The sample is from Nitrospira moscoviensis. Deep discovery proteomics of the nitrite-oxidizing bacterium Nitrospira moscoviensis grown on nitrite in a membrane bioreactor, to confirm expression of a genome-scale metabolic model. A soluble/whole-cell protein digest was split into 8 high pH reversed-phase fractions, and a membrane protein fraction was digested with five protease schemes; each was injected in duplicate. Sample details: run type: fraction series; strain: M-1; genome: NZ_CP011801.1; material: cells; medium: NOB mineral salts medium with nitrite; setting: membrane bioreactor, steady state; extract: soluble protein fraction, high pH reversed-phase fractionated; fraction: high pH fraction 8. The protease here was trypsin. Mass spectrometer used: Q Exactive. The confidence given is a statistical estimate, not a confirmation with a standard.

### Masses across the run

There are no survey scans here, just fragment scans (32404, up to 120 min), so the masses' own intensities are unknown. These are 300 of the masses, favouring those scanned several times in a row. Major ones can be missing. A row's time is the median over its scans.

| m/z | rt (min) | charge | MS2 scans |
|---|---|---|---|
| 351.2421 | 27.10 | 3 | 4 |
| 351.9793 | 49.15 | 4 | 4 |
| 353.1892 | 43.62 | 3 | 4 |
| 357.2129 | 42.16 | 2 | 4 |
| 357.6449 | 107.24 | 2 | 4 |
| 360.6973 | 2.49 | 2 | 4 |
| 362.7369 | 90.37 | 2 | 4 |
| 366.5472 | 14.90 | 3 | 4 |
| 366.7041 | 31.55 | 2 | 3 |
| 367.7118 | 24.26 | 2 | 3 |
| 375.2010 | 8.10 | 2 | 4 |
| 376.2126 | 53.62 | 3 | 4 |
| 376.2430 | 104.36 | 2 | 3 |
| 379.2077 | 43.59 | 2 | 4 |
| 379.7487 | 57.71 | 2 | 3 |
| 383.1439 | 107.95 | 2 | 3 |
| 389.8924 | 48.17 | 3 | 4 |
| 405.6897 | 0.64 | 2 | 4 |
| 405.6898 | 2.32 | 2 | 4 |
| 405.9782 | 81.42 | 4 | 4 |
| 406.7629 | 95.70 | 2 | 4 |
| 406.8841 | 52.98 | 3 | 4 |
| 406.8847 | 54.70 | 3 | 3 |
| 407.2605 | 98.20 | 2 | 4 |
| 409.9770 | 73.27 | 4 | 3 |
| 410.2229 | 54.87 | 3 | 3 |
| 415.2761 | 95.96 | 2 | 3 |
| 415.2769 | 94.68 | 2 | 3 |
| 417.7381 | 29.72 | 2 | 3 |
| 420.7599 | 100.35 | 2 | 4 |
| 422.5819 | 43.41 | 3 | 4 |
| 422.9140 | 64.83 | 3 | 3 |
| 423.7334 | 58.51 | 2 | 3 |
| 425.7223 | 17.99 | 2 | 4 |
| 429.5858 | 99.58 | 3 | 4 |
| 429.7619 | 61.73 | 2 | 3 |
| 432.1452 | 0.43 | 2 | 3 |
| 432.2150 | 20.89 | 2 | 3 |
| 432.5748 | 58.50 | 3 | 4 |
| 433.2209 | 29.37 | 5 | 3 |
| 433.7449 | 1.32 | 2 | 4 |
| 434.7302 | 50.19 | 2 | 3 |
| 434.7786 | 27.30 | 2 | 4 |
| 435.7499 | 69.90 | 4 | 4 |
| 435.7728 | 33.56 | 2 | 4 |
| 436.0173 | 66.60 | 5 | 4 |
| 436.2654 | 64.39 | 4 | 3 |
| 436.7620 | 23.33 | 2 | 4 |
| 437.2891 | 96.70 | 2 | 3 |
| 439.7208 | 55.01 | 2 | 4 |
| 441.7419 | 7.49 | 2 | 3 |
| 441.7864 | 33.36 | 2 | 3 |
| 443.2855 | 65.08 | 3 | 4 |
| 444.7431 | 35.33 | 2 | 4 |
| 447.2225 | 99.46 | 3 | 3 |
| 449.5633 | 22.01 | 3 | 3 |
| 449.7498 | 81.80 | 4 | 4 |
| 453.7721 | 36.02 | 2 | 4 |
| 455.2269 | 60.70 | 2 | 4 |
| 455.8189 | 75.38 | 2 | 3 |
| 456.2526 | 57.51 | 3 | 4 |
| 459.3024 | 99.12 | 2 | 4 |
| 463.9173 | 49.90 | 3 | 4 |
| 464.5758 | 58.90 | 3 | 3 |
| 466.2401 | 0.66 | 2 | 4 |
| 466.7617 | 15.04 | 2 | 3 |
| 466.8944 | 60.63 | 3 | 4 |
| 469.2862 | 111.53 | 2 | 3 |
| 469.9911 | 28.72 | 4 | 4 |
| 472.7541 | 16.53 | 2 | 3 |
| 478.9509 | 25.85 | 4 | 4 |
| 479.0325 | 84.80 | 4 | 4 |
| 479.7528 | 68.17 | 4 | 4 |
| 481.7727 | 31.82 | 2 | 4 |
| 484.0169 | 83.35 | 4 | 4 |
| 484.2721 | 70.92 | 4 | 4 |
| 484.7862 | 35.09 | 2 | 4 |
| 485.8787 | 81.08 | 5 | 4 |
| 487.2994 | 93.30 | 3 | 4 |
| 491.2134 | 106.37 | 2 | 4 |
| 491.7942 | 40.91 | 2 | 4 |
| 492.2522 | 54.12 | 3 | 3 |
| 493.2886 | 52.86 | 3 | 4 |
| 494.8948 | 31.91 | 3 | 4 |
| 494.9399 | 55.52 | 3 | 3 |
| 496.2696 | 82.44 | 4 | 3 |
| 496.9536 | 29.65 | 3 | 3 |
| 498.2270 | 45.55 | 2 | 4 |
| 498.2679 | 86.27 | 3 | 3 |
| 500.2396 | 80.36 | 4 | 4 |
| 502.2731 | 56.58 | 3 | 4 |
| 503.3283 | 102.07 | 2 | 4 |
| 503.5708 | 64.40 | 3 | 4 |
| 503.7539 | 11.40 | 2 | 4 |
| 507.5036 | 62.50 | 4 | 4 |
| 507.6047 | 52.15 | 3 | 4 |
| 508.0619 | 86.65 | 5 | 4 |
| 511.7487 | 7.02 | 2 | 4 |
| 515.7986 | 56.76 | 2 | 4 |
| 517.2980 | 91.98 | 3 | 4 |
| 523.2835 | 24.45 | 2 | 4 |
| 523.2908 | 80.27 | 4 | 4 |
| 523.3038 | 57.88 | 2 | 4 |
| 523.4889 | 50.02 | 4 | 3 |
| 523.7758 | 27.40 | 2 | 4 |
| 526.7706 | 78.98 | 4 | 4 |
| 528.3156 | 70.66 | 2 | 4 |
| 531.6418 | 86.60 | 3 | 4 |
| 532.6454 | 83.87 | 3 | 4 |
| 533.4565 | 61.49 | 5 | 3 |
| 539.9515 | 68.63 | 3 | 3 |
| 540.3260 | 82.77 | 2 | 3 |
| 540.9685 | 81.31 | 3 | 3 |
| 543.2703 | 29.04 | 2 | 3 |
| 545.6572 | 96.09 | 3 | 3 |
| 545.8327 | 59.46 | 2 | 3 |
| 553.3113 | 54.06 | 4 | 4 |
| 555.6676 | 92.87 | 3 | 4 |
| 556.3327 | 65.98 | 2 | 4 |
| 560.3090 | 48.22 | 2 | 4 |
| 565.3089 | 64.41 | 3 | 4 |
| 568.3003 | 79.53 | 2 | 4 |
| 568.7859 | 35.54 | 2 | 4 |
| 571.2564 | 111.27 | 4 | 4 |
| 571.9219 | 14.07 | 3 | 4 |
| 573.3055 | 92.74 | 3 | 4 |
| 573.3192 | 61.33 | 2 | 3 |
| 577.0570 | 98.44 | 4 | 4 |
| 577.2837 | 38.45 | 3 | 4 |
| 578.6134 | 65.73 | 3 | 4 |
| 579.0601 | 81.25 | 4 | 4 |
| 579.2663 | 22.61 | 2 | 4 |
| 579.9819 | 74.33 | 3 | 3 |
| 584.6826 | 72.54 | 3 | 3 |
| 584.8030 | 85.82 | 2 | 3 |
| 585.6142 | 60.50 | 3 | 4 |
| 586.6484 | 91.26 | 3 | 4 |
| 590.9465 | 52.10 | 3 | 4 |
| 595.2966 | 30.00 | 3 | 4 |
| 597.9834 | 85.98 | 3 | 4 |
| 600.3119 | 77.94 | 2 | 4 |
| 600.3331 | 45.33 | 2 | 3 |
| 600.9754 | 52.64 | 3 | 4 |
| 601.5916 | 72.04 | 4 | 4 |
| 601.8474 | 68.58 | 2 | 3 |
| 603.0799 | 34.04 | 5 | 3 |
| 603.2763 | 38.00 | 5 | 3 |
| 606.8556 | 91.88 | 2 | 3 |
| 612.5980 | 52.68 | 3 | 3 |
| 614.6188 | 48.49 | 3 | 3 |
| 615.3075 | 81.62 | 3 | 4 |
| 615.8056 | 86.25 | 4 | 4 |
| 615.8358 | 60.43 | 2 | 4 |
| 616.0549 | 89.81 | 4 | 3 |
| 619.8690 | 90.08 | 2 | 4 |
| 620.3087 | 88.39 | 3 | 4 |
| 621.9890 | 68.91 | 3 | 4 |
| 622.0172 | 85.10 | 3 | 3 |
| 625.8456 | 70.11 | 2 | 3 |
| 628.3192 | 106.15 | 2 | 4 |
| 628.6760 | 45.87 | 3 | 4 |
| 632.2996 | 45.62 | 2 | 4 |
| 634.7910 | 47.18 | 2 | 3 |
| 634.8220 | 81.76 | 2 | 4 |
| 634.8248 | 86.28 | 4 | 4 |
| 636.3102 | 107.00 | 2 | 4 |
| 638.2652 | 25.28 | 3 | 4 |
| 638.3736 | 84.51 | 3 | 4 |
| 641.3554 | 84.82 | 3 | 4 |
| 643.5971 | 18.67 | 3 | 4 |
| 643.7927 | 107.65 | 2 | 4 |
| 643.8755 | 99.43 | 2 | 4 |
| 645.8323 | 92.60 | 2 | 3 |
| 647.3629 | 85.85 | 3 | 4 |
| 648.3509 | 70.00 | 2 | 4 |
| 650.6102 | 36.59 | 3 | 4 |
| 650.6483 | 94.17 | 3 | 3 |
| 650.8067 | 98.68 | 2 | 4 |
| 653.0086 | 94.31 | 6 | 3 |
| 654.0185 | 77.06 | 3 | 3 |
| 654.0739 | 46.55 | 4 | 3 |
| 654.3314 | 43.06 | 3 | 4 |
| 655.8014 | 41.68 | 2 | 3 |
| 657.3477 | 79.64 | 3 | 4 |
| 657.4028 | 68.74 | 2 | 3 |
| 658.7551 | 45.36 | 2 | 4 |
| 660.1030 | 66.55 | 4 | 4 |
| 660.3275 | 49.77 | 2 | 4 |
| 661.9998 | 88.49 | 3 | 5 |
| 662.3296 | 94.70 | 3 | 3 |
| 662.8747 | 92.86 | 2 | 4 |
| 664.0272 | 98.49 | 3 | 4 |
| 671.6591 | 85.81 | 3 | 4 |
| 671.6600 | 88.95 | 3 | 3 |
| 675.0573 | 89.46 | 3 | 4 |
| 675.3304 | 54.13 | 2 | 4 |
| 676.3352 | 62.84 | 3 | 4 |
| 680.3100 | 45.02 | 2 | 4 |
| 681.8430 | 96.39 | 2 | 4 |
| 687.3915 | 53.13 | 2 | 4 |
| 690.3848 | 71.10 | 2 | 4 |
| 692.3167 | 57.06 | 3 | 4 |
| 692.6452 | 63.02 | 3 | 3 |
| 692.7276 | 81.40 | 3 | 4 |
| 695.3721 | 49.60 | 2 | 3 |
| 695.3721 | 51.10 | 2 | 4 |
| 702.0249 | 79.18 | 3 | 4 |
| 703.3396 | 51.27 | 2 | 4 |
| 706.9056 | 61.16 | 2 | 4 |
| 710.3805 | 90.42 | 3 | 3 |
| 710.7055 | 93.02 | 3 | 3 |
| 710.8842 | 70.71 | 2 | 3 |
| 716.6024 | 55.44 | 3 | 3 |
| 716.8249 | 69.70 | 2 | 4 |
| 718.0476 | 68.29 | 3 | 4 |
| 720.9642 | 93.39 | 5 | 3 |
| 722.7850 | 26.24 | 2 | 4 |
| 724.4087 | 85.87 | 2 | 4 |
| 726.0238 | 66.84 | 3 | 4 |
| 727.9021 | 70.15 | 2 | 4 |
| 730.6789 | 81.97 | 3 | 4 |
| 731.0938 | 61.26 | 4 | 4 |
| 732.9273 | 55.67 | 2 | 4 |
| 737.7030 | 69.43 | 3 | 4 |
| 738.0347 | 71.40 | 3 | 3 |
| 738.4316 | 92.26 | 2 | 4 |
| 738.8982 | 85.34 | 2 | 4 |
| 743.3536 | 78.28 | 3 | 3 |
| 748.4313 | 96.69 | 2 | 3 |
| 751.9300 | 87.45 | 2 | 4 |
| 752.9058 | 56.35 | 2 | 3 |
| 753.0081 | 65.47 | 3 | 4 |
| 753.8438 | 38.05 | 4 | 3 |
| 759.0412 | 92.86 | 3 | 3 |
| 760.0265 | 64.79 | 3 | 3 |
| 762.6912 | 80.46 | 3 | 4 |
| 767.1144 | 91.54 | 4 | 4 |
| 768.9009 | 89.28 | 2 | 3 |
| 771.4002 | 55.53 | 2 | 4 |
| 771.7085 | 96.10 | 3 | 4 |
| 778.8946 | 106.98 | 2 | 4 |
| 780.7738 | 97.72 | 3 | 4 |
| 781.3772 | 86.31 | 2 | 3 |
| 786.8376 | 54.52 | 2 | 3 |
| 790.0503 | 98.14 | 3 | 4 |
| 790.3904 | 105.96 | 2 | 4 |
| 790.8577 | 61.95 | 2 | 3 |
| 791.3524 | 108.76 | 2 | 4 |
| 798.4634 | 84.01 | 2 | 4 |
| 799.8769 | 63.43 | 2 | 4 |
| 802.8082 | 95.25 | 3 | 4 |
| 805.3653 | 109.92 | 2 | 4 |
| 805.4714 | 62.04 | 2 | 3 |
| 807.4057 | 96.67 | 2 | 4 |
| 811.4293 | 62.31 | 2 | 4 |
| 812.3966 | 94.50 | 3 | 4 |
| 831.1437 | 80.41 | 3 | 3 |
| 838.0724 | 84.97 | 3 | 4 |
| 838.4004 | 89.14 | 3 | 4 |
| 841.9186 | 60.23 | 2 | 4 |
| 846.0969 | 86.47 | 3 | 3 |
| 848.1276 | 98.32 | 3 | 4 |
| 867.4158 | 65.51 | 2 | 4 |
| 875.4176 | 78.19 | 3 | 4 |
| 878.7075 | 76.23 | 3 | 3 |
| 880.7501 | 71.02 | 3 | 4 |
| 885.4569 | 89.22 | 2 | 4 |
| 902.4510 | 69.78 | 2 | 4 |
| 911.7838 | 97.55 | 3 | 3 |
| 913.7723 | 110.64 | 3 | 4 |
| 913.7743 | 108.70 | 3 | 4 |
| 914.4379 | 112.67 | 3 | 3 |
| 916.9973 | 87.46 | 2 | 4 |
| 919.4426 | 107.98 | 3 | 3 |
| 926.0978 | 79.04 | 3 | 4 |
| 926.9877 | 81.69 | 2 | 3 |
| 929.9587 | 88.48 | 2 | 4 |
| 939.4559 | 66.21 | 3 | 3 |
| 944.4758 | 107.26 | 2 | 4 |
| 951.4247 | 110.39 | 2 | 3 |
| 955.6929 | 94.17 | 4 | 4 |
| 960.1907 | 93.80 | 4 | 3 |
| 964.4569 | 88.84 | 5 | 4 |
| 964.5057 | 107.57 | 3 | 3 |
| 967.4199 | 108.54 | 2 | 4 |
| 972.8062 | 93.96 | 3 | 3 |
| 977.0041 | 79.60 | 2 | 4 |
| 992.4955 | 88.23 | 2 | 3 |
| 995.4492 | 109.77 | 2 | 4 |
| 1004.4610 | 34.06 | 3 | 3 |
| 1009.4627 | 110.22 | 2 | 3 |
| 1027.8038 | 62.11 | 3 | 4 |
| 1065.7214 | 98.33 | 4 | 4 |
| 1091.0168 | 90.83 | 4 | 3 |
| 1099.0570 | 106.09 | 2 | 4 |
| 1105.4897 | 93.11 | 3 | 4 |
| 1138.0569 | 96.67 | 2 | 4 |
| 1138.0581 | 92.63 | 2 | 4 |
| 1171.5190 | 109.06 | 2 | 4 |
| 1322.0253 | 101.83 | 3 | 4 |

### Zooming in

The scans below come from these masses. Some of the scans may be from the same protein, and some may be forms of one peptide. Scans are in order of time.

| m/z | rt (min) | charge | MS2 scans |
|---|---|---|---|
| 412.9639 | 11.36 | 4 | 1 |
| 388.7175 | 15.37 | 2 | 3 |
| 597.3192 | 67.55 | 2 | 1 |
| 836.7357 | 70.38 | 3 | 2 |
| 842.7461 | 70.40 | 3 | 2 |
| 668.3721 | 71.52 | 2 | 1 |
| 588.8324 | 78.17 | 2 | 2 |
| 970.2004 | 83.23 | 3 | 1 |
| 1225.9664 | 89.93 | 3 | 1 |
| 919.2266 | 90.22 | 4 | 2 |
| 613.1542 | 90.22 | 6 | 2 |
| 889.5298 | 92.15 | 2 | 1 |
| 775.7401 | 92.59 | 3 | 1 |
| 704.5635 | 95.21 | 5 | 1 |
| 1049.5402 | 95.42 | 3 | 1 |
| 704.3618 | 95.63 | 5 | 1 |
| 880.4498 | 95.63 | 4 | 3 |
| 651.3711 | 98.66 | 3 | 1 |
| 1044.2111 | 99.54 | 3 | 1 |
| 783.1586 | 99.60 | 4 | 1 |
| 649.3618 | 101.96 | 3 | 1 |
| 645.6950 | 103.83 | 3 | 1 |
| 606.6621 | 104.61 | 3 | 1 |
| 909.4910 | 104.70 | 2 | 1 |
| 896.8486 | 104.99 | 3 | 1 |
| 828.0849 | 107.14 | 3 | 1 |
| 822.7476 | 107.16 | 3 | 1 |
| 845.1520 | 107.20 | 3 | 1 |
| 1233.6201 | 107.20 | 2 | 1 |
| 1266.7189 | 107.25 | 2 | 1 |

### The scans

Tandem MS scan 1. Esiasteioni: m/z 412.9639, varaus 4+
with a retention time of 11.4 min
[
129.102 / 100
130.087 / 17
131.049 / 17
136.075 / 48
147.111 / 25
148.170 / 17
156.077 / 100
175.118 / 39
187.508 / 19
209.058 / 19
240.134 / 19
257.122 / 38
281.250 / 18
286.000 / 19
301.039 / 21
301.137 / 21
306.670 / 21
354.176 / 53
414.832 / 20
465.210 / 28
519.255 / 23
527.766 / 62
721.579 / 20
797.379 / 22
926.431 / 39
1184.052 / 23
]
Interpreted peaks: 156.077 is y1, 257.122 is y2, 354.176 is y3, 527.766 is b9²⁺, 465.210 is y4-NH3, 240.134 is b2-H2O, 519.255 is b9-NH3²⁺
Leading candidate: KETARPQQDLQPTH [0.90]
From: Threonine--tRNA ligase (thrS, A0A0K2G831)

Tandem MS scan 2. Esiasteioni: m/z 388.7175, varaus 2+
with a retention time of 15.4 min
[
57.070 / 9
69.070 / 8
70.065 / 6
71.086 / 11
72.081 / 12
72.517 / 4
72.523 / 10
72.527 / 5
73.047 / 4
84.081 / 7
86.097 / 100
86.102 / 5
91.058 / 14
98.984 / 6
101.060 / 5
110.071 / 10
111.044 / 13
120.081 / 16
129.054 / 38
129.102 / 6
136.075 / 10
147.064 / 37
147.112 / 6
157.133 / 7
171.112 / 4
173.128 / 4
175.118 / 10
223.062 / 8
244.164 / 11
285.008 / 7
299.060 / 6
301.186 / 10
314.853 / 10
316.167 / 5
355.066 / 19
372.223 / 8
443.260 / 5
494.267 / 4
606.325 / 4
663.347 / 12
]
Interpreted peaks: 147.112 is y1, 244.164 is y2, 301.186 is y3, 372.223 is y4, 443.260 is y5, 606.325 is y6, 663.347 is y7, 171.112 is b2, 129.102 is y1-H2O, 316.167 is b3-H2O, 70.065 is immonium P, 84.081 is immonium K-NH3, 86.097 is immonium L/I, 136.075 is immonium Y
Leading candidate: IGYAAGPK [0.99]
From: Aminotransferase (aspC, A0A0K2GBZ8)

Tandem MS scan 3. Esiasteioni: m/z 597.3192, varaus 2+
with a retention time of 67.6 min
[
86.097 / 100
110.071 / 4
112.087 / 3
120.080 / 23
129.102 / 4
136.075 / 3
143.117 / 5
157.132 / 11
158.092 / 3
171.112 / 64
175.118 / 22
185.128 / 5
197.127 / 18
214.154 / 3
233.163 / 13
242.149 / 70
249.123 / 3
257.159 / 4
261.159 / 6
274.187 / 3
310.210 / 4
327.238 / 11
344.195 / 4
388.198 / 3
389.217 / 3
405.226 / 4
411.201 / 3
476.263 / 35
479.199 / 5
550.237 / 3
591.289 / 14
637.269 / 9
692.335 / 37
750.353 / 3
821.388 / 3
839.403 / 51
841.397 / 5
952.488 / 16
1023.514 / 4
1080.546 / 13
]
Interpreted peaks: 175.118 is y1, 274.187 is y2, 405.226 is y3, 476.263 is y4, 591.289 is y5, 692.335 is y6, 839.403 is y7, 952.488 is y8, 1080.546 is y10, 171.112 is b2, 242.149 is b3, 158.092 is y1-NH3, 257.159 is y2-NH3, 388.198 is y3-NH3, 821.388 is y7-H2O, 411.201 is y7-H2O²⁺, 143.117 is a2, 214.154 is a3, 157.132 is int(AL-CO), 185.128 is int(AL), 233.163 is int(LF-CO), 249.123 is int(FT), 261.159 is int(LF), 389.217 is int(GALF), 86.097 is immonium L/I, 112.087 is immonium R-NH3, 120.080 is immonium F
Leading candidate: LGALFTDAMVR [0.99]
From: Aminotransferase (aspC, A0A0K2GBZ8)

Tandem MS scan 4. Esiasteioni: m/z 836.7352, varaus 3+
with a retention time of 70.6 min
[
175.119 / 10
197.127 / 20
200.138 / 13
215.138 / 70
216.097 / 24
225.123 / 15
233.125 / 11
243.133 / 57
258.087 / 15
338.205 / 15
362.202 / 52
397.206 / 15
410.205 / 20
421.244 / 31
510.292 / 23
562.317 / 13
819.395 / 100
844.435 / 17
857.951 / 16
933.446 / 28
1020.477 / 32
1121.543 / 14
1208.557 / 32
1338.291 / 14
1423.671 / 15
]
Interpreted peaks: 362.202 is y3, 562.317 is y5, 819.395 is y7, 410.205 is y7²⁺, 933.446 is y8, 1020.477 is y9, 1121.543 is y10, 1208.557 is y11, 1423.671 is y13, 243.133 is b2, 844.435 is b8, 225.123 is b2-H2O, 338.205 is b3-H2O, 510.292 is b5-H2O, 215.138 is a2, 216.097 is int(QS)
Leading candidate: ELLTAMANIQSQSTSNPC(+57.02)SISQK [0.90]
From: Aminotransferase (aspC, A0A0K2GBZ8)

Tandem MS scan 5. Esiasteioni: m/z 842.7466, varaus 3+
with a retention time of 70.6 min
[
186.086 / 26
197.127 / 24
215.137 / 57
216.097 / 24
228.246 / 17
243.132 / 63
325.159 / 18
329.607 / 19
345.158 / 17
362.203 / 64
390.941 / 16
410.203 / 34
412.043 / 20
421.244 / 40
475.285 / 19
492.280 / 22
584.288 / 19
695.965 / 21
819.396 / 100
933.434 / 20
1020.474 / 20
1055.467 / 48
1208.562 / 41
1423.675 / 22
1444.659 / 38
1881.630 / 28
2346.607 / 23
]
Interpreted peaks: 362.203 is y3, 475.285 is y4, 819.396 is y7, 410.203 is y7²⁺, 933.434 is y8, 1020.474 is y9, 1208.562 is y11, 243.132 is b2, 215.137 is a2, 186.086 is int(AN), 216.097 is int(QS)
Leading candidate: ELLTAM(+15.99)ANIQSQSTSNPC(+57.02)SISQK via the M+2 peak [0.85]
From: Aminotransferase (aspC, A0A0K2GBZ8)

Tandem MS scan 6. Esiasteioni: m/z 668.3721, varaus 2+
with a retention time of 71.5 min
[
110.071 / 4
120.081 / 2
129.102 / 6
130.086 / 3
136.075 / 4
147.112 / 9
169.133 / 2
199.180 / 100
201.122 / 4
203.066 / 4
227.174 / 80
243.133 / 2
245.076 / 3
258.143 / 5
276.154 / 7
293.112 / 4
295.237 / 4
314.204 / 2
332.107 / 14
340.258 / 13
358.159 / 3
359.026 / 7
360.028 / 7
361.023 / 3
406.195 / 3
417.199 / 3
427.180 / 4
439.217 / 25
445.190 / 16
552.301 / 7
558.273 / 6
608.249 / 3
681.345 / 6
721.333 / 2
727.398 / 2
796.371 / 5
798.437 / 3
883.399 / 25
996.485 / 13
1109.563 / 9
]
Interpreted peaks: 147.112 is y1, 276.154 is y2, 439.217 is y3, 552.301 is y4, 681.345 is y5, 796.371 is y6, 883.399 is y7, 996.485 is y8, 1109.563 is y9, 227.174 is b2, 340.258 is b3, 129.102 is y1-H2O, 130.086 is y1-NH3, 258.143 is y2-H2O, 199.180 is a2, 201.122 is int(IS), 203.066 is int(SD), 243.133 is int(EI), 245.076 is int(DE), 293.112 is int(YE), 314.204 is int(LIS), 332.107 is int(SDE), 358.159 is int(DEI), 406.195 is int(EIY), 445.190 is int(ISDE), 136.075 is immonium Y
Leading candidate: LLLISDEIYEK [0.99]
From: Aminotransferase (aspC, A0A0K2GBZ8)

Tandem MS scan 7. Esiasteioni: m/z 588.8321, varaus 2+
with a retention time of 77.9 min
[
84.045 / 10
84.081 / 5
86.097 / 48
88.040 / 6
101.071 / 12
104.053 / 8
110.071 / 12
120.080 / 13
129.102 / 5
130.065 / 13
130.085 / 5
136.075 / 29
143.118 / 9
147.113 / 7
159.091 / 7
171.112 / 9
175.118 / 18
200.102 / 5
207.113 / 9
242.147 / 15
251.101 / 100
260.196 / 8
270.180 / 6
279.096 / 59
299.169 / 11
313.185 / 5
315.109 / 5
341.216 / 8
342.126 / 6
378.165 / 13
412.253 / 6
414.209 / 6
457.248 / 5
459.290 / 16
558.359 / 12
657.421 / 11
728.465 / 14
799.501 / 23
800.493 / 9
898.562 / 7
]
Interpreted peaks: 147.113 is y1, 260.196 is y2, 459.290 is y4, 558.359 is y5, 657.421 is y6, 728.465 is y7, 799.501 is y8, 898.562 is y9, 279.096 is b2, 378.165 is b3, 129.102 is y1-H2O, 130.085 is y1-NH3, 88.040 is a1, 251.101 is a2, 143.118 is int(VA-CO), 171.112 is int(VA), 200.102 is int(AQ), 242.147 is int(QL), 270.180 is int(AVV), 299.169 is int(VAQ), 313.185 is int(AQL), 341.216 is int(VAAV), 412.253 is int(VAQL), 84.045 is immonium Q-NH3, 84.081 is immonium K-NH3, 86.097 is immonium L/I, 101.071 is immonium Q, 136.075 is immonium Y
Leading candidate: DYVAAVVAQLK [0.99]
From: Threonine--tRNA ligase (thrS, A0A0K2G831)

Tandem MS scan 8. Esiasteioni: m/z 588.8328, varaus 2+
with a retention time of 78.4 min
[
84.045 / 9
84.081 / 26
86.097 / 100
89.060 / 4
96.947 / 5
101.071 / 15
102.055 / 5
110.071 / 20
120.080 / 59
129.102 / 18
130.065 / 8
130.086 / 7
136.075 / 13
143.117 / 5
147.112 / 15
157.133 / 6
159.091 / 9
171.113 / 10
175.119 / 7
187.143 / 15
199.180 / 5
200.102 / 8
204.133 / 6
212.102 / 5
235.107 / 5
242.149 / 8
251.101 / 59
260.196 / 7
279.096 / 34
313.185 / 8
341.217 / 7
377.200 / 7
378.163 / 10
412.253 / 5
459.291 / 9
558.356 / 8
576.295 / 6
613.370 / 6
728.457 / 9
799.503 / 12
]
The same precursor as scan 7. The peaks in common include that scan's b2, b3, y1, y2, y4, y5, y7 and y8.
Interpreted peaks: 147.112 is y1, 260.196 is y2, 459.291 is y4, 558.356 is y5, 728.457 is y7, 799.503 is y8, 279.096 is b2, 378.163 is b3, 129.102 is y1-H2O, 130.086 is y1-NH3, 251.101 is a2, 143.117 is int(VA-CO), 171.113 is int(VA), 200.102 is int(AQ), 242.149 is int(QL), 313.185 is int(AQL), 341.217 is int(VAAV), 412.253 is int(VAQL), 84.045 is immonium Q-NH3, 84.081 is immonium K-NH3, 86.097 is immonium L/I, 101.071 is immonium Q, 136.075 is immonium Y
Leading candidate: DYVAAVVAQLK [0.99]
From: Threonine--tRNA ligase (thrS, A0A0K2G831)

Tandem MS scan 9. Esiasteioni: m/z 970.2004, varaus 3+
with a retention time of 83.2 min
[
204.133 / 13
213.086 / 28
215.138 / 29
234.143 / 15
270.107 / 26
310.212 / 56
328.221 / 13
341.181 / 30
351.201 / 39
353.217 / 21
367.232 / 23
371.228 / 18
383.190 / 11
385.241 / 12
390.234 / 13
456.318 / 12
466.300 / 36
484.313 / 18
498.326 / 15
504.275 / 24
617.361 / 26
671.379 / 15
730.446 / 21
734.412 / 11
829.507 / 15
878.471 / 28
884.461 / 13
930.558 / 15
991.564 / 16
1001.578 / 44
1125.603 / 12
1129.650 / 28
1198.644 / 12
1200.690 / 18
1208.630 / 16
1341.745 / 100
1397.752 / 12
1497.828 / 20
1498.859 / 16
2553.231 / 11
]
Interpreted peaks: 234.143 is y2, 390.234 is y4, 504.275 is y5, 617.361 is y6, 730.446 is y7, 829.507 is y8, 930.558 is y9, 1129.650 is y11, 1200.690 is y12, 884.461 is b9, 1125.603 is b12, 1397.752 is y14-NH3, 1208.630 is b13-H2O, 270.107 is int(GPD), 383.190 is int(LGPD)
Leading candidate: VVYGGATHVGIATLGPDVAAQTVIINGVSK via the M+1 peak [0.90]
From: Aminotransferase (aspC, A0A0K2GBZ8)

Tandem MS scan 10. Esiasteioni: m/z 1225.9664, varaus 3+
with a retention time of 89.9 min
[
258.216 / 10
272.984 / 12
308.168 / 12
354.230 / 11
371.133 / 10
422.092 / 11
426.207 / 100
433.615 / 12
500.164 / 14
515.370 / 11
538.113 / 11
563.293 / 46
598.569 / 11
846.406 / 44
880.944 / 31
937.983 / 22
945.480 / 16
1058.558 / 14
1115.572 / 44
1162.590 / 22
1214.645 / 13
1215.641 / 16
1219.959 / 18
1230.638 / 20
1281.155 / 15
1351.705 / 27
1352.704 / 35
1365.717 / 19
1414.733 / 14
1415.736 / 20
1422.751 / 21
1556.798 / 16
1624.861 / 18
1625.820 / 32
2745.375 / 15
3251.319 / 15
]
Interpreted peaks: 563.293 is y5, 846.406 is y8, 945.480 is y9, 1115.572 is y11, 1214.645 is y12, 1351.705 is y13, 1422.751 is y14, 1624.861 is y30²⁺, 426.207 is b4, 880.944 is b16²⁺, 1230.638 is b22²⁺, 1414.733 is b26²⁺, 1215.641 is y12 isotope, 1352.704 is y13 isotope
Leading candidate: RGPDGPIETPHQLAQYLLQHAHVAVVPGEPFGSR via the M+2 peak [0.65] or RGPDGPIETPHQLAQYLLQ(+0.98)HAHVAVVPGEPFGSR via the M+1 peak [0.10] or RGPDGPIETPHQLAQ(+0.98)YLLQHAHVAVVPGEPFGSR via the M+1 peak [0.05] or RGPDGPIETPHQ(+0.98)LAQYLLQHAHVAVVPGEPFGSR via the M+1 peak [0.05]
Either deamidation, or the instrument picked a heavier isotope.
From: Aminotransferase (aspC, A0A0K2GBZ8)

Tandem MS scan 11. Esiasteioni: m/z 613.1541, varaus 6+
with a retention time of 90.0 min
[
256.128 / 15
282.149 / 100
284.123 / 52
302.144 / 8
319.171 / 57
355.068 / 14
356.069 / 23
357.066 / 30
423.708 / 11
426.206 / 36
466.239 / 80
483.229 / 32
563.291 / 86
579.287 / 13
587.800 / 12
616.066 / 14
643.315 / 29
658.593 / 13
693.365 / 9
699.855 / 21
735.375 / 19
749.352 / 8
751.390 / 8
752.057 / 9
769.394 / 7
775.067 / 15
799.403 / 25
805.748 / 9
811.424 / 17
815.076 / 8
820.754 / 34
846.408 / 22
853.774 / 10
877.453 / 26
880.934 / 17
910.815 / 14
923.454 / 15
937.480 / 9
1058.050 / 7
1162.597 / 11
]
Interpreted peaks: 319.171 is y3, 466.239 is y4, 563.291 is y5, 282.149 is y5²⁺, 749.352 is y7, 846.408 is y8, 423.708 is y8²⁺, 426.206 is b4, 483.229 is b5, 693.365 is b7, 923.454 is b9, 579.287 is b11²⁺, 643.315 is b12²⁺, 699.855 is b13²⁺, 735.375 is b14²⁺, 799.403 is b15²⁺, 880.934 is b16²⁺, 937.480 is b17²⁺, 1058.050 is b19²⁺, 751.390 is b20³⁺, 775.067 is b21³⁺, 820.754 is b22³⁺, 853.774 is b23³⁺, 877.453 is b24³⁺, 302.144 is y3-NH3, 284.123 is int(PGE)
Leading candidate: RGPDGPIETPHQLAQYLLQHAHVAVVPGEPFGSR [0.99]
From: Aminotransferase (aspC, A0A0K2GBZ8)

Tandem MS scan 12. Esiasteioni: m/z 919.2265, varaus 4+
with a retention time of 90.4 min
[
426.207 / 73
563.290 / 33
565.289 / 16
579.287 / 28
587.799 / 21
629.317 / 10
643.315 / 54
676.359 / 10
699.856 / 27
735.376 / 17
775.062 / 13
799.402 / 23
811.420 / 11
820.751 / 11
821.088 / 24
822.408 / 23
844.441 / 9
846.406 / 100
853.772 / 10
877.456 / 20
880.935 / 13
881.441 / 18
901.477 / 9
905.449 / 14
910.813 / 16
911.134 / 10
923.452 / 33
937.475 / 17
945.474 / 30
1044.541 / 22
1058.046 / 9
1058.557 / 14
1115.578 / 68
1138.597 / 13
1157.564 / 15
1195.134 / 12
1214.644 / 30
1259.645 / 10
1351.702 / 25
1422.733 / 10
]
Same neutral mass as scan 11, in a different charge state and at about the same time. Recurring here: that scan's b17²⁺, b19²⁺, b21³⁺, b22³⁺, b23³⁺, b24³⁺, y5 and y8.
Interpreted peaks: 563.290 is y5, 846.406 is y8, 945.474 is y9, 1044.541 is y10, 1115.578 is y11, 1214.644 is y12, 1351.702 is y13, 676.359 is y13²⁺, 1422.733 is y14, 1138.597 is y21²⁺, 1195.134 is y22²⁺, 426.207 is b4, 822.408 is b8, 923.452 is b9, 1157.564 is b11, 579.287 is b11²⁺, 643.315 is b12²⁺, 699.856 is b13²⁺, 735.376 is b14²⁺, 799.402 is b15²⁺, 880.935 is b16²⁺, 937.475 is b17²⁺, 1058.046 is b19²⁺, 775.062 is b21³⁺, 820.751 is b22³⁺, 853.772 is b23³⁺, 877.456 is b24³⁺, 905.449 is b9-H2O, 821.088 is b22³⁺ isotope, 881.441 is b16²⁺ isotope, 1058.557 is b19²⁺ isotope
Leading candidate: RGPDGPIETPHQLAQYLLQHAHVAVVPGEPFGSR [0.99]
From: Aminotransferase (aspC, A0A0K2GBZ8)

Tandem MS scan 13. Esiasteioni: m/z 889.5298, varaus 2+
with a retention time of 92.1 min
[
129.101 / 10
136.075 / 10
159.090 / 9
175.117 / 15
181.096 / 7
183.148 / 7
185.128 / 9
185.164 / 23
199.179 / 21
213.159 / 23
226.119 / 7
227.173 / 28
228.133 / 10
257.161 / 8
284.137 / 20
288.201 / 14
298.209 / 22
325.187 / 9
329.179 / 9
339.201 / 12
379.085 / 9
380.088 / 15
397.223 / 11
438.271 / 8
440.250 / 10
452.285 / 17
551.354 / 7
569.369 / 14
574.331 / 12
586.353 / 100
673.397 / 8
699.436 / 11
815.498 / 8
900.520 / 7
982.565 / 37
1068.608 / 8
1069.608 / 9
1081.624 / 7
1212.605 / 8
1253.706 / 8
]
Interpreted peaks: 586.353 is y5, 699.436 is y6, 982.565 is y8, 1081.624 is y9, 227.173 is b2, 298.209 is b3, 569.369 is b6, 129.101 is y1-H2O, 257.161 is y2-H2O, 452.285 is b5-H2O, 551.354 is b6-H2O, 199.179 is a2, 185.128 is int(LA), 228.133 is int(VQ), 284.137 is int(PW), 325.187 is int(QVP), 329.179 is int(TVQ), 397.223 is int(PWI), 440.250 is int(PTLQ), 159.090 is immonium W
Leading candidate: ILAATVQVPWIPTLQK [0.90]
From: Fido domain-containing protein (NITMOv2_4368, A0A0K2GIP9)

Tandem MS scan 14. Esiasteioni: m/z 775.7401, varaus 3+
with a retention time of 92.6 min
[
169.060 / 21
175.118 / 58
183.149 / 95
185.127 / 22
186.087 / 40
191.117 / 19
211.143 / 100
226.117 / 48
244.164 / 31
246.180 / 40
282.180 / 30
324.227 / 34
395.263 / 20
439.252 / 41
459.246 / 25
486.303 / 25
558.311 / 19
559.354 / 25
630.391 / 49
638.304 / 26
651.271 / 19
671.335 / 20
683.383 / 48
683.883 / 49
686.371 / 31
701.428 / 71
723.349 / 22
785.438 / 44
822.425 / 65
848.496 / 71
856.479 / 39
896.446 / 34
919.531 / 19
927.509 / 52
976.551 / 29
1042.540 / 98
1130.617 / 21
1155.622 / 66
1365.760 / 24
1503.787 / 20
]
Interpreted peaks: 175.118 is y1, 559.354 is y5, 630.391 is y6, 701.428 is y7, 848.496 is y8, 919.531 is y9, 976.551 is y10, 1130.617 is y12, 1503.787 is y15, 185.127 is b2, 822.425 is b7, 226.117 is int(PGA)
Leading candidate: AIC(+57.02)LQHVPFEGPGAFAASLALR [0.99]
From: Glutamine amidotransferase (NITMOv2_0421, A0A0K2G8D1)

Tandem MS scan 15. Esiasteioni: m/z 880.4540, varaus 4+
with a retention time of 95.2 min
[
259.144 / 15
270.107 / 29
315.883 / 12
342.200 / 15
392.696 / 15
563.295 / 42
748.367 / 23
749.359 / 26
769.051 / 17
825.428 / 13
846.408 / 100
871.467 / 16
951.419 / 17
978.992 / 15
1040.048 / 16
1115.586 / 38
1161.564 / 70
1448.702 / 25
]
Interpreted peaks: 563.295 is y5, 749.359 is y7, 846.408 is y8, 1115.586 is y11, 270.107 is b3, 825.428 is b23³⁺
Leading candidate: GPDGPIETPHQLAQYLLQHAHVAVVPGEPFGSR via the M+1 peak [0.60]
From: Aminotransferase (aspC, A0A0K2GBZ8), if the peptide is right

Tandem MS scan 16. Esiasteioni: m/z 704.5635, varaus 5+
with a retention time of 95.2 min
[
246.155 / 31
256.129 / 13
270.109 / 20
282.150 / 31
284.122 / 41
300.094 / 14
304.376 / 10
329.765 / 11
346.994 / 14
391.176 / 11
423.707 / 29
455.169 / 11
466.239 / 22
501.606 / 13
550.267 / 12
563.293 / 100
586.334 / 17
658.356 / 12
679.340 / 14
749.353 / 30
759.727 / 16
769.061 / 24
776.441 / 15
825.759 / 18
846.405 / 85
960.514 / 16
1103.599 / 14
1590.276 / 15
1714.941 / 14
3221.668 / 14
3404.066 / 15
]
Interpreted peaks: 466.239 is y4, 563.293 is y5, 282.150 is y5²⁺, 749.353 is y7, 846.405 is y8, 423.707 is y8²⁺, 270.109 is b3, 284.122 is int(PGE)
Leading candidate: GPDGPIETPHQLAQYLLQHAHVAVVPGEPFGSR via the M+1 peak [0.60]
From: Aminotransferase (aspC, A0A0K2GBZ8), if the peptide is right

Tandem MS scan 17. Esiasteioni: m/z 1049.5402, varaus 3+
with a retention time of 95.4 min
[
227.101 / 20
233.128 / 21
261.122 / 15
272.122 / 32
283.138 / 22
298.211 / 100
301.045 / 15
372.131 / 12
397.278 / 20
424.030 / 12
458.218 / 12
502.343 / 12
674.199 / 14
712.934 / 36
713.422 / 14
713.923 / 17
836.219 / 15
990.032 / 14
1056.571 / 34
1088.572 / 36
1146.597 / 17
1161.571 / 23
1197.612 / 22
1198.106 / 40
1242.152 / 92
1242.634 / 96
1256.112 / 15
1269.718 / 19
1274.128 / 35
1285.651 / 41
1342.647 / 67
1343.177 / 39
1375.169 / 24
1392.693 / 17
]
Interpreted peaks: 712.934 is y13²⁺, 1088.572 is y20²⁺, 1274.128 is y23²⁺, 298.211 is b3, 397.278 is b4, 1056.571 is y20-CH4SO²⁺, 372.131 is int(PC(+57.02)N)
Leading candidate: AIIVNSPC(+57.02)NPTGAM(+15.99)YDRPTLEAIATLALR via the M+2 peak [0.40] or AIIVN(+0.98)SPC(+57.02)NPTGAM(+15.99)YDRPTLEAIATLALR via the M+1 peak [0.15]
Either deamidation, or the instrument picked a heavier isotope.
From: Aminotransferase (aspC, A0A0K2GBZ8), if the peptide is right

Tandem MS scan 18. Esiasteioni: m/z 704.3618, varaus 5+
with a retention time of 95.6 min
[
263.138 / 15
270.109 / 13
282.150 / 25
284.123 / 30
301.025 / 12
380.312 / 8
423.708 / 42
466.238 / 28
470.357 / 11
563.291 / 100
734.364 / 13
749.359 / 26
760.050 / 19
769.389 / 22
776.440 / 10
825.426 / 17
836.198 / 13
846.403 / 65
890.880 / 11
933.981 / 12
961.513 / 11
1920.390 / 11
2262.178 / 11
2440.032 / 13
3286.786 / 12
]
Compared with scan 12, this peptide measures about 156.10 Da lighter. Shared peaks include scan 12's y5 and y8. Shifted by that mass, divided by the ion's charge: that scan's b4 to 270.109 (b3 here), b24³⁺ to 825.426 (b23³⁺ here).
Interpreted peaks: 466.238 is y4, 563.291 is y5, 282.150 is y5²⁺, 749.359 is y7, 846.403 is y8, 423.708 is y8²⁺, 270.109 is b3, 825.426 is b23³⁺, 284.123 is int(PGE)
Leading candidate: GPDGPIETPHQLAQYLLQHAHVAVVPGEPFGSR [0.60]
From: Aminotransferase (aspC, A0A0K2GBZ8), if the peptide is right

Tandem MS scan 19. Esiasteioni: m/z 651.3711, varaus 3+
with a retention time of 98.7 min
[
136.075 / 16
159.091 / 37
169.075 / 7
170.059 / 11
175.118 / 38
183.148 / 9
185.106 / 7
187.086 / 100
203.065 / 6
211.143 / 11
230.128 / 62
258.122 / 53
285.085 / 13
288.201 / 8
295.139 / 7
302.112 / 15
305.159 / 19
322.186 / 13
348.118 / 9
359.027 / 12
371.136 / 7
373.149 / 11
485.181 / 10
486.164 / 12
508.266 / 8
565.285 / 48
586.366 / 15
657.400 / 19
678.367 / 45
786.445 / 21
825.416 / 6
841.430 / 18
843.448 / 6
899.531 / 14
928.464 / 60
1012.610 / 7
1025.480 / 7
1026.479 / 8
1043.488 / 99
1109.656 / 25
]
Interpreted peaks: 175.118 is y1, 586.366 is y5, 657.400 is y6, 786.445 is y7, 899.531 is y8, 1012.610 is y9, 1109.656 is y10, 843.448 is b8, 371.136 is b4-NH3, 485.181 is b5-H2O, 486.164 is b5-NH3, 825.416 is b8-H2O
Leading candidate: QGAMDVLKPLLEAGLIQR [0.90]
From: Fido domain-containing protein (NITMOv2_4368, A0A0K2GIP9)
Likely interfering peptide: AWDSYLGWFR, 2+, precursor 650.81. Ions: 258.122 is b2, 322.186 is y2, 373.149 is b3, 508.266 is y3, 565.285 is y4, 678.367 is y5, 841.430 is y6, 928.464 is y7, 1043.488 is y8

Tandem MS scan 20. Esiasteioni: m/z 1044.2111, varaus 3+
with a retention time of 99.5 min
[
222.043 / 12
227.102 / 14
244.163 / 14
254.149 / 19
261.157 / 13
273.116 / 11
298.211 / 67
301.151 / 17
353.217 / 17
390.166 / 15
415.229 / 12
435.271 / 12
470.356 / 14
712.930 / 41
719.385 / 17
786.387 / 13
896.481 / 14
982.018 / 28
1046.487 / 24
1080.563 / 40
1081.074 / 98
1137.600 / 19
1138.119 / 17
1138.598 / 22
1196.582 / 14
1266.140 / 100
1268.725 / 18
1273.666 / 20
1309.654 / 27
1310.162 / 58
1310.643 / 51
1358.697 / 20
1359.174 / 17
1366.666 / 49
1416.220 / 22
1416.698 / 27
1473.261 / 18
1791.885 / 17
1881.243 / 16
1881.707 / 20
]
Interpreted peaks: 712.930 is y13²⁺, 1080.563 is y20²⁺, 1137.600 is y21²⁺, 1266.140 is y23²⁺, 1309.654 is y24²⁺, 1366.666 is y25²⁺, 1416.220 is y26²⁺, 298.211 is b3, 301.151 is int(VNS), 1310.162 is y24²⁺ isotope
Leading candidate: AIIVNSPC(+57.02)NPTGAMYDRPTLEAIATLALR via the M+2 peak [0.90]
From: Aminotransferase (aspC, A0A0K2GBZ8)

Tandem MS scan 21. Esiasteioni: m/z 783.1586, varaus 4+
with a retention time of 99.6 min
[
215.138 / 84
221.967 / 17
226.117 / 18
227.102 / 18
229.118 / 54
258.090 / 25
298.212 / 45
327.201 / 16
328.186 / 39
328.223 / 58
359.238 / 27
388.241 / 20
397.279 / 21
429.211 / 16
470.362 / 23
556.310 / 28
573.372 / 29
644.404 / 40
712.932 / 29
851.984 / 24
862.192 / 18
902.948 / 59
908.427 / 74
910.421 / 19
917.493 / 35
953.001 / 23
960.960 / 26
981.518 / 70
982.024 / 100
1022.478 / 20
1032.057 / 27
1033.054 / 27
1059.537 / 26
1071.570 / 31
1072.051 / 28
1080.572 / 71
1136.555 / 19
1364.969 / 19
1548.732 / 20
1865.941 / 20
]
Interpreted peaks: 359.238 is y3, 573.372 is y5, 644.404 is y6, 712.932 is y13²⁺, 851.984 is y15²⁺, 917.493 is y16²⁺, 953.001 is y17²⁺, 981.518 is y18²⁺, 1032.057 is y19²⁺, 1080.572 is y20²⁺, 298.212 is b3, 397.279 is b4, 1071.570 is y20-H2O²⁺, 1072.051 is y20-NH3²⁺, 327.201 is int(IVN), 982.024 is y18²⁺ isotope
Leading candidate: AIIVNSPC(+57.02)NPTGAMYDRPTLEAIATLALR via the M+1 peak [0.85]
From: Aminotransferase (aspC, A0A0K2GBZ8)

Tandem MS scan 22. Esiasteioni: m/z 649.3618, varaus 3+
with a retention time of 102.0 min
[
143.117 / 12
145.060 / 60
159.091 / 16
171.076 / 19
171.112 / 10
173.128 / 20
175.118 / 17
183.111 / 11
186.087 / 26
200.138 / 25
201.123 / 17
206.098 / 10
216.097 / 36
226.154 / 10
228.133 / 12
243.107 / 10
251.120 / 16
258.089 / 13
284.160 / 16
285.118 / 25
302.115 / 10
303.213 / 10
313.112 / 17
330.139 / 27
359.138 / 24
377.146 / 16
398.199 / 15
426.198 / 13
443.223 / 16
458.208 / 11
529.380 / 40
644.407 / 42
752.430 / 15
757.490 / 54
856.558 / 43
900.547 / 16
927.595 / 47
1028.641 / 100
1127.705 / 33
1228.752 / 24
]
Interpreted peaks: 303.213 is y2, 529.380 is y4, 644.407 is y5, 757.490 is y6, 856.558 is y7, 927.595 is y8, 1028.641 is y9, 1127.705 is y10, 1228.752 is y11, 752.430 is y14²⁺, 145.060 is b2, 216.097 is b3, 330.139 is b4, 443.223 is b5, 200.138 is y3-NH3²⁺, 313.112 is b4-NH3, 426.198 is b5-NH3, 143.117 is int(LG-CO), 171.112 is int(LG), 173.128 is int(TV-CO), 183.111 is int(TV-H2O), 186.087 is int(AN), 201.123 is int(TV), 228.133 is int(NL), 243.107 is int(GAN), 377.146 is int(GSMT)
Leading candidate: SGANLGSMTVTAVLDLLRK [0.99]
From: Threonine--tRNA ligase (thrS, A0A0K2G831)

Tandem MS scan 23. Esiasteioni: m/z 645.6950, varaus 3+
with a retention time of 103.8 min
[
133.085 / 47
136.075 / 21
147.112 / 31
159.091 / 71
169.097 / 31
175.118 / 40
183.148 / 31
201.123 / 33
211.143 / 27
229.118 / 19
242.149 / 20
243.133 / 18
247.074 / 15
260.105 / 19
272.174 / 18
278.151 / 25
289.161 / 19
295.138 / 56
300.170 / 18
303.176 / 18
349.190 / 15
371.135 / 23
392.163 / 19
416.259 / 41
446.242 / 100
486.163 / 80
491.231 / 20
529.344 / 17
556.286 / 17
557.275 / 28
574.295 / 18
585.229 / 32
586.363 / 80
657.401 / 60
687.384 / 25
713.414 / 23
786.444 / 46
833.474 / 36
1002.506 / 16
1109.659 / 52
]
Compared with scan 19, the neutral mass is about 17.03 Da lighter. Shared peaks include that scan's y1, y5, y6, y7 and y10.
Interpreted peaks: 175.118 is y1, 303.176 is y2, 416.259 is y3, 529.344 is y4, 586.363 is y5, 657.401 is y6, 786.444 is y7, 1109.659 is y10, 371.135 is b4, 486.163 is b5, 585.229 is b6, 242.149 is int(AGL), 260.105 is int(GAM)
Leading candidate: (-17.03)-QGAMDVLKPLLEAGLIQR [0.99]
From: Fido domain-containing protein (NITMOv2_4368, A0A0K2GIP9)

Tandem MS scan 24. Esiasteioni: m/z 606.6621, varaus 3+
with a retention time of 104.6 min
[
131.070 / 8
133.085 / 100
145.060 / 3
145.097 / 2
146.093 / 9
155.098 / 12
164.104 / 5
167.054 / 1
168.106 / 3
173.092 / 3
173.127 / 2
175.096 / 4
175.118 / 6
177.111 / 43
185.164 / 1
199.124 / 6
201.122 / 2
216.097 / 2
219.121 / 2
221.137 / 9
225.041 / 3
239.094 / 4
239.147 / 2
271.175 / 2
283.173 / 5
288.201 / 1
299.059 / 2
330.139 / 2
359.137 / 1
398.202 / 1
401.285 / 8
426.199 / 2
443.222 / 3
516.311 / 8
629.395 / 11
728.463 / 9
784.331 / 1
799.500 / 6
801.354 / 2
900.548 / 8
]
Relative to scan 22, this peptide measures about 128.10 Da lighter. Recurring here: scan 22's b2, b3, b4 and b5. Shifted by that mass: scan 22's y2 to 175.118 (y1 here), y4 to 401.285 (y3 here), y5 to 516.311 (y4 here), y6 to 629.395 (y5 here), y7 to 728.463 (y6 here).
Interpreted peaks: 175.118 is y1, 288.201 is y2, 401.285 is y3, 516.311 is y4, 629.395 is y5, 728.463 is y6, 799.500 is y7, 900.548 is y8, 145.060 is b2, 216.097 is b3, 330.139 is b4, 443.222 is b5, 271.175 is y2-NH3, 426.199 is b5-NH3, 801.354 is b9-H2O
Leading candidate: SGANLGSMTVTAVLDLLR [0.99]
From: Threonine--tRNA ligase (thrS, A0A0K2G831)

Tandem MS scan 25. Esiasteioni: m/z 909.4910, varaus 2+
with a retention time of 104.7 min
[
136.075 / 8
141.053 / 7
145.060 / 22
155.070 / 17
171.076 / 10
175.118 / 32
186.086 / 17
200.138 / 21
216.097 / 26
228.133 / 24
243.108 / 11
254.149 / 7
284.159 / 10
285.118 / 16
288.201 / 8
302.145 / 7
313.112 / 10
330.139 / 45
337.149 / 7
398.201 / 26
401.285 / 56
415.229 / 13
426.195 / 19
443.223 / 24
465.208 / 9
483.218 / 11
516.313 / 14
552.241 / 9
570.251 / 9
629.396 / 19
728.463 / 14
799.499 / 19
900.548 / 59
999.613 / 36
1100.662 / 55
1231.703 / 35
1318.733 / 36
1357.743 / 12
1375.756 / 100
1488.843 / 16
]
Same neutral mass as scan 24, in a different charge state and at about the same time. The peaks in common include that scan's y1, y2, y3, y4, y5, y6, y7 and y8.
Interpreted peaks: 175.118 is y1, 288.201 is y2, 401.285 is y3, 516.313 is y4, 629.396 is y5, 728.463 is y6, 799.499 is y7, 900.548 is y8, 999.613 is y9, 1100.662 is y10, 1231.703 is y11, 1318.733 is y12, 1375.756 is y13, 1488.843 is y14, 145.060 is b2, 216.097 is b3, 330.139 is b4, 443.223 is b5, 1357.743 is y13-H2O, 313.112 is b4-NH3, 426.195 is b5-NH3, 483.218 is b6-NH3, 570.251 is b7-NH3, 302.145 is a4, 415.229 is a5, 186.086 is int(AN), 200.138 is int(NL-CO), 228.133 is int(NL), 243.108 is int(GAN)
Leading candidate: SGANLGSMTVTAVLDLLR [0.99]
From: Threonine--tRNA ligase (thrS, A0A0K2G831)

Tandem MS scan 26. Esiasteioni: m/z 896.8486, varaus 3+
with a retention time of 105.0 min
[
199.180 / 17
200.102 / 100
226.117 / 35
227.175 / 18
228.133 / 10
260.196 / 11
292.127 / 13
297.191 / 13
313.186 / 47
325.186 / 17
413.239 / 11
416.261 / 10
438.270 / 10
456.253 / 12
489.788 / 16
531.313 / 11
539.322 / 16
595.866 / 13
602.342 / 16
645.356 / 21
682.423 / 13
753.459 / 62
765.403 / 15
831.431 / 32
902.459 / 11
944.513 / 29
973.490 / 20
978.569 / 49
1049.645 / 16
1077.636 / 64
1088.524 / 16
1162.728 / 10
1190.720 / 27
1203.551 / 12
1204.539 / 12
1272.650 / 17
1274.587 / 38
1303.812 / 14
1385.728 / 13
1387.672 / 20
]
Interpreted peaks: 260.196 is y2, 531.313 is y5, 645.356 is y6, 831.431 is y7, 944.513 is y8, 1272.650 is y11, 1385.728 is y12, 456.253 is b4, 682.423 is b6, 753.459 is b7, 978.569 is b10, 489.788 is b10²⁺, 1077.636 is b11, 539.322 is b11²⁺, 1190.720 is b12, 595.866 is b12²⁺, 1303.812 is b13, 1049.645 is a11, 1162.728 is a12, 199.180 is int(LL-CO), 226.117 is int(PAG), 227.175 is int(LL), 228.133 is int(AGV), 325.186 is int(PAGV), 413.239 is int(ALDL), 438.270 is int(PAGVI)
Leading candidate: RALDLLAPAGVILIDNVLWNGDVLK [0.99]
From: O-methyltransferase MdmC (mdmC, A0A0K2G8R7)

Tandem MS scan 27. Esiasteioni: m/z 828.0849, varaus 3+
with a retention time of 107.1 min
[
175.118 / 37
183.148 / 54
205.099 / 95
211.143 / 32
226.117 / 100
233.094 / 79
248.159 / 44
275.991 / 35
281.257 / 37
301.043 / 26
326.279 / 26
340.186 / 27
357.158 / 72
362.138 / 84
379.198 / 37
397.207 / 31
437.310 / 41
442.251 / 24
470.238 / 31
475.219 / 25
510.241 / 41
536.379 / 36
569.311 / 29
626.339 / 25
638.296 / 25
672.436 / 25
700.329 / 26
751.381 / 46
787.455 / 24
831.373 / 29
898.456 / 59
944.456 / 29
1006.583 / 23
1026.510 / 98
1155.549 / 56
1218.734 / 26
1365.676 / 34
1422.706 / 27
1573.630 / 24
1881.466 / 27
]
Interpreted peaks: 248.159 is y2, 379.198 is y3, 510.241 is y4, 638.296 is y5, 751.381 is y6, 898.456 is y7, 1026.510 is y9, 1155.549 is y10, 1365.676 is y12, 1422.706 is y13, 233.094 is b2, 362.138 is b3, 475.219 is b4, 700.329 is b6, 205.099 is a2, 183.148 is int(LP-CO), 211.143 is int(LP), 226.117 is int(PQ), 340.186 is int(ELP), 397.207 is int(GPLE)
Leading candidate: TMELPQM(+15.99)LVGPLEGAFLQMMTK via the M+1 peak [0.85] or TMELPQMLVGP(+15.99)LEGAFLQMMTK via the M+1 peak [0.05]
Same sequence; the site is what is uncertain.
From: O-methyltransferase MdmC (mdmC, A0A0K2G8R7)

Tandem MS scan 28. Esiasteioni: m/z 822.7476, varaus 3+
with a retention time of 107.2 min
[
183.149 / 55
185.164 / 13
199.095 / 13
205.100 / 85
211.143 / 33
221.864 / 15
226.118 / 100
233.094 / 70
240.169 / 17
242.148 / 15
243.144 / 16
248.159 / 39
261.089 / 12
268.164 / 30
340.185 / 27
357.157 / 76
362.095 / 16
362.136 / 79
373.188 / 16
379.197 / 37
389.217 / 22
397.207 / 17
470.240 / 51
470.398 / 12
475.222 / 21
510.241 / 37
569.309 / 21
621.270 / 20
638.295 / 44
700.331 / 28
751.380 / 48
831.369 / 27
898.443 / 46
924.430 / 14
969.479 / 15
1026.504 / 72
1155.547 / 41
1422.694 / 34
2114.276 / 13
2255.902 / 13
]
Interpreted peaks: 248.159 is y2, 379.197 is y3, 510.241 is y4, 638.295 is y5, 751.380 is y6, 898.443 is y7, 969.479 is y8, 1026.504 is y9, 1155.547 is y10, 1422.694 is y13, 233.094 is b2, 362.136 is b3, 475.222 is b4, 700.331 is b6, 831.369 is b7, 621.270 is y5-NH3, 205.100 is a2, 183.149 is int(LP-CO), 211.143 is int(LP), 226.118 is int(PQ), 242.148 is int(LQ), 261.089 is int(ME), 268.164 is int(GPL), 340.185 is int(ELP), 357.157 is int(PQM), 373.188 is int(QML), 389.217 is int(FLQ), 397.207 is int(GPLE), 470.240 is int(LPQM), 569.309 is int(PQMLV)
Leading candidate: TMELPQMLVGPLEGAFLQMMTK via the M+1 peak [0.99]
From: O-methyltransferase MdmC (mdmC, A0A0K2G8R7)

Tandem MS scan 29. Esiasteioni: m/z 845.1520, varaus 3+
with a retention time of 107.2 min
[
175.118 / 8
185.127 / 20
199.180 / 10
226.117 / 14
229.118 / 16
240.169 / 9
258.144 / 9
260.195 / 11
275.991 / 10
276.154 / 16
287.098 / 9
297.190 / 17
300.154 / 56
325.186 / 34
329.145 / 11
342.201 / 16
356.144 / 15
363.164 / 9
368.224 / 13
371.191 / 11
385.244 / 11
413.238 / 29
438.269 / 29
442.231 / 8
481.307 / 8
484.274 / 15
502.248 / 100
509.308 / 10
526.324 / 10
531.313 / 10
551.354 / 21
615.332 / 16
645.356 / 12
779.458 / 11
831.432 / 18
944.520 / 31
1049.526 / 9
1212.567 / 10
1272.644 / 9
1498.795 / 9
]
Interpreted peaks: 260.195 is y2, 531.313 is y5, 645.356 is y6, 831.432 is y7, 944.520 is y8, 1272.644 is y11, 185.127 is b2, 300.154 is b3, 413.238 is b4, 526.324 is b5, 385.244 is a4, 226.117 is int(PAG), 287.098 is int(NGD), 325.186 is int(PAGV), 329.145 is int(DNV), 342.201 is int(LDL), 438.269 is int(PAGVI), 442.231 is int(IDNV), 551.354 is int(PAGVIL)
Leading candidate: ALDLLAPAGVILIDNVLWNGDVLK via the M+1 peak [0.90]
From: O-methyltransferase MdmC (mdmC, A0A0K2G8R7)

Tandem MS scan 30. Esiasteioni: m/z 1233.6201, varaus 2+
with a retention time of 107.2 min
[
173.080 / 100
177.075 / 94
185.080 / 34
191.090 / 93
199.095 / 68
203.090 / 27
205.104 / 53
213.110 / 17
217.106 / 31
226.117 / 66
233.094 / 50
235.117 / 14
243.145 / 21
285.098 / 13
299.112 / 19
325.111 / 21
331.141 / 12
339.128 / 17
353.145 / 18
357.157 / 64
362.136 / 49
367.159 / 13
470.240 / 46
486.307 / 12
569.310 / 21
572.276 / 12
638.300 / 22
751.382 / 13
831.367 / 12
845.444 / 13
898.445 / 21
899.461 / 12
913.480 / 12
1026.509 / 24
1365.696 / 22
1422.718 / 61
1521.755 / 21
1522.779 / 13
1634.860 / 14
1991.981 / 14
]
Interpreted peaks: 638.300 is y5, 751.382 is y6, 898.445 is y7, 1026.509 is y9, 1365.696 is y12, 1422.718 is y13, 1521.755 is y14, 1634.860 is y15, 233.094 is b2, 362.136 is b3, 572.276 is b5, 831.367 is b7, 205.104 is a2, 357.157 is int(PQM), 470.240 is int(LPQM), 569.310 is int(PQMLV)
Leading candidate: TMELPQMLVGPLEGAFLQMMTK via the M+1 peak [0.99]
From: O-methyltransferase MdmC (mdmC, A0A0K2G8R7)

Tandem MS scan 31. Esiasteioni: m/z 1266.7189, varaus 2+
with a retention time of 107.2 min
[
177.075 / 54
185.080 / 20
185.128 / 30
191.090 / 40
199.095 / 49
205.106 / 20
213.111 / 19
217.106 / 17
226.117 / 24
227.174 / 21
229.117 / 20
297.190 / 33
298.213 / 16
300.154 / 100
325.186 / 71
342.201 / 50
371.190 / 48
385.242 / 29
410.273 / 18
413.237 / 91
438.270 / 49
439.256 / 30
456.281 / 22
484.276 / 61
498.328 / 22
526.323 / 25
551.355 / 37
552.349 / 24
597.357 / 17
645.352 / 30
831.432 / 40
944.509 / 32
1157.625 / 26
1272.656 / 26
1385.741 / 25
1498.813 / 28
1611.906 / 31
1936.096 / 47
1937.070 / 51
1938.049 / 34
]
Against scan 26, this peptide measures about 156.10 Da lighter. Recurring here: that scan's y6, y7, y8, y11 and y12. Moved by the same mass: scan 26's b4 to 300.154 (b3 here), b6 to 526.323 (b5 here), b7 to 597.357 (b6 here).
Interpreted peaks: 645.352 is y6, 831.432 is y7, 944.509 is y8, 1157.625 is y10, 1272.656 is y11, 1385.741 is y12, 1498.813 is y13, 1611.906 is y14, 1936.096 is y18, 185.128 is b2, 300.154 is b3, 413.237 is b4, 526.323 is b5, 597.357 is b6, 456.281 is y4-H2O, 385.242 is a4, 498.328 is a5, 226.117 is int(PAG), 298.213 is int(LLA), 325.186 is int(PAGV), 342.201 is int(LDL), 438.270 is int(PAGVI), 551.355 is int(PAGVIL)
Leading candidate: ALDLLAPAGVILIDNVLWNGDVLK [0.99]
From: O-methyltransferase MdmC (mdmC, A0A0K2G8R7)

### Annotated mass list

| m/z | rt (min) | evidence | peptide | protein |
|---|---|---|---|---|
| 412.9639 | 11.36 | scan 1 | KETARPQQDLQPTH | thrS |
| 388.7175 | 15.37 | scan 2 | IGYAAGPK | aspC |
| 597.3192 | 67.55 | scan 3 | LGALFTDAMVR | aspC |
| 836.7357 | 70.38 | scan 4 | ELLTAMANIQSQSTSNPC(+57.02)SISQK | aspC |
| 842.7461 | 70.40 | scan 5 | ELLTAM(+15.99)ANIQSQSTSNPC(+57.02)SISQK via the M+2 peak | aspC |
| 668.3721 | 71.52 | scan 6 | LLLISDEIYEK | aspC |
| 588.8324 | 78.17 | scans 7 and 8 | DYVAAVVAQLK | thrS |
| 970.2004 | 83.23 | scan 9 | VVYGGATHVGIATLGPDVAAQTVIINGVSK via the M+1 peak | aspC |
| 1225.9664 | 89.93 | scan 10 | RGPDGPIETPHQLAQYLLQHAHVAVVPGEPFGSR via the M+2 peak (uncertain) | aspC |
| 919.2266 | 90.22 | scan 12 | RGPDGPIETPHQLAQYLLQHAHVAVVPGEPFGSR | aspC |
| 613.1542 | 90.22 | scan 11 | RGPDGPIETPHQLAQYLLQHAHVAVVPGEPFGSR | aspC |
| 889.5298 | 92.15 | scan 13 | ILAATVQVPWIPTLQK | Fido domain-containing protein (A0A0K2GIP9) |
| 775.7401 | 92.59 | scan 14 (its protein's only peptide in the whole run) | AIC(+57.02)LQHVPFEGPGAFAASLALR | Glutamine amidotransferase (A0A0K2G8D1) (rests on one peptide) |
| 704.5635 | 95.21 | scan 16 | GPDGPIETPHQLAQYLLQHAHVAVVPGEPFGSR via the M+1 peak (uncertain) | aspC, if the peptide is right |
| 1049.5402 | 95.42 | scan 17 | AIIVNSPC(+57.02)NPTGAM(+15.99)YDRPTLEAIATLALR via the M+2 peak (only a guess) | aspC, if the peptide is right |
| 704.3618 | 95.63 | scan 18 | GPDGPIETPHQLAQYLLQHAHVAVVPGEPFGSR (uncertain) | aspC, if the peptide is right |
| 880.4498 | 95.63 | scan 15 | GPDGPIETPHQLAQYLLQHAHVAVVPGEPFGSR via the M+1 peak (uncertain) | aspC, if the peptide is right |
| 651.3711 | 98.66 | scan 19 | QGAMDVLKPLLEAGLIQR | Fido domain-containing protein (A0A0K2GIP9) |
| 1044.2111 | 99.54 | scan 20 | AIIVNSPC(+57.02)NPTGAMYDRPTLEAIATLALR via the M+2 peak | aspC |
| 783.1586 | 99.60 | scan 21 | AIIVNSPC(+57.02)NPTGAMYDRPTLEAIATLALR via the M+1 peak | aspC |
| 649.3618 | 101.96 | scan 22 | SGANLGSMTVTAVLDLLRK | thrS |
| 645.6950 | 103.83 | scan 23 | (-17.03)-QGAMDVLKPLLEAGLIQR | Fido domain-containing protein (A0A0K2GIP9) |
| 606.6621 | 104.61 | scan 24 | SGANLGSMTVTAVLDLLR | thrS |
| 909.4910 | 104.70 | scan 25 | SGANLGSMTVTAVLDLLR | thrS |
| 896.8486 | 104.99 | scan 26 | RALDLLAPAGVILIDNVLWNGDVLK | mdmC |
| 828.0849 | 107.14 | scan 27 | TMELPQM(+15.99)LVGPLEGAFLQMMTK via the M+1 peak (site uncertain) | mdmC |
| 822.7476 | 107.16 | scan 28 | TMELPQMLVGPLEGAFLQMMTK via the M+1 peak | mdmC |
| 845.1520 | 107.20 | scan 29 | ALDLLAPAGVILIDNVLWNGDVLK via the M+1 peak | mdmC |
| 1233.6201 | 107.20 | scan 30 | TMELPQMLVGPLEGAFLQMMTK via the M+1 peak | mdmC |
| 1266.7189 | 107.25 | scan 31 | ALDLLAPAGVILIDNVLWNGDVLK | mdmC |

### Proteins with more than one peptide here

- Scans 1, 7, 8, 22, 24 and 25: 4 peptides of Threonine--tRNA ligase (thrS, A0A0K2G831). These scans cover residues 553-563 and 612-643 of its 643 residues.
- Scans 2, 3, 4, 5, 6, 9, 10, 11, 12, 20 and 21: 7 peptides of Aminotransferase (aspC, A0A0K2GBZ8). These scans cover residues 166-194, 197-237, 246-276, 284-294 and 335-368 of its 398 residues. Scans 15, 16, 17 and 18 may belong here too.
- Scans 13, 19 and 23: 2 peptides of Fido domain-containing protein (NITMOv2_4368, A0A0K2GIP9). These scans cover residues 27-42 and 305-322 of its 334 residues.
- Scans 26, 27, 28, 29, 30 and 31: 3 peptides of O-methyltransferase MdmC (mdmC, A0A0K2G8R7). These scans cover residues 34-55 and 148-172 of its 213 residues.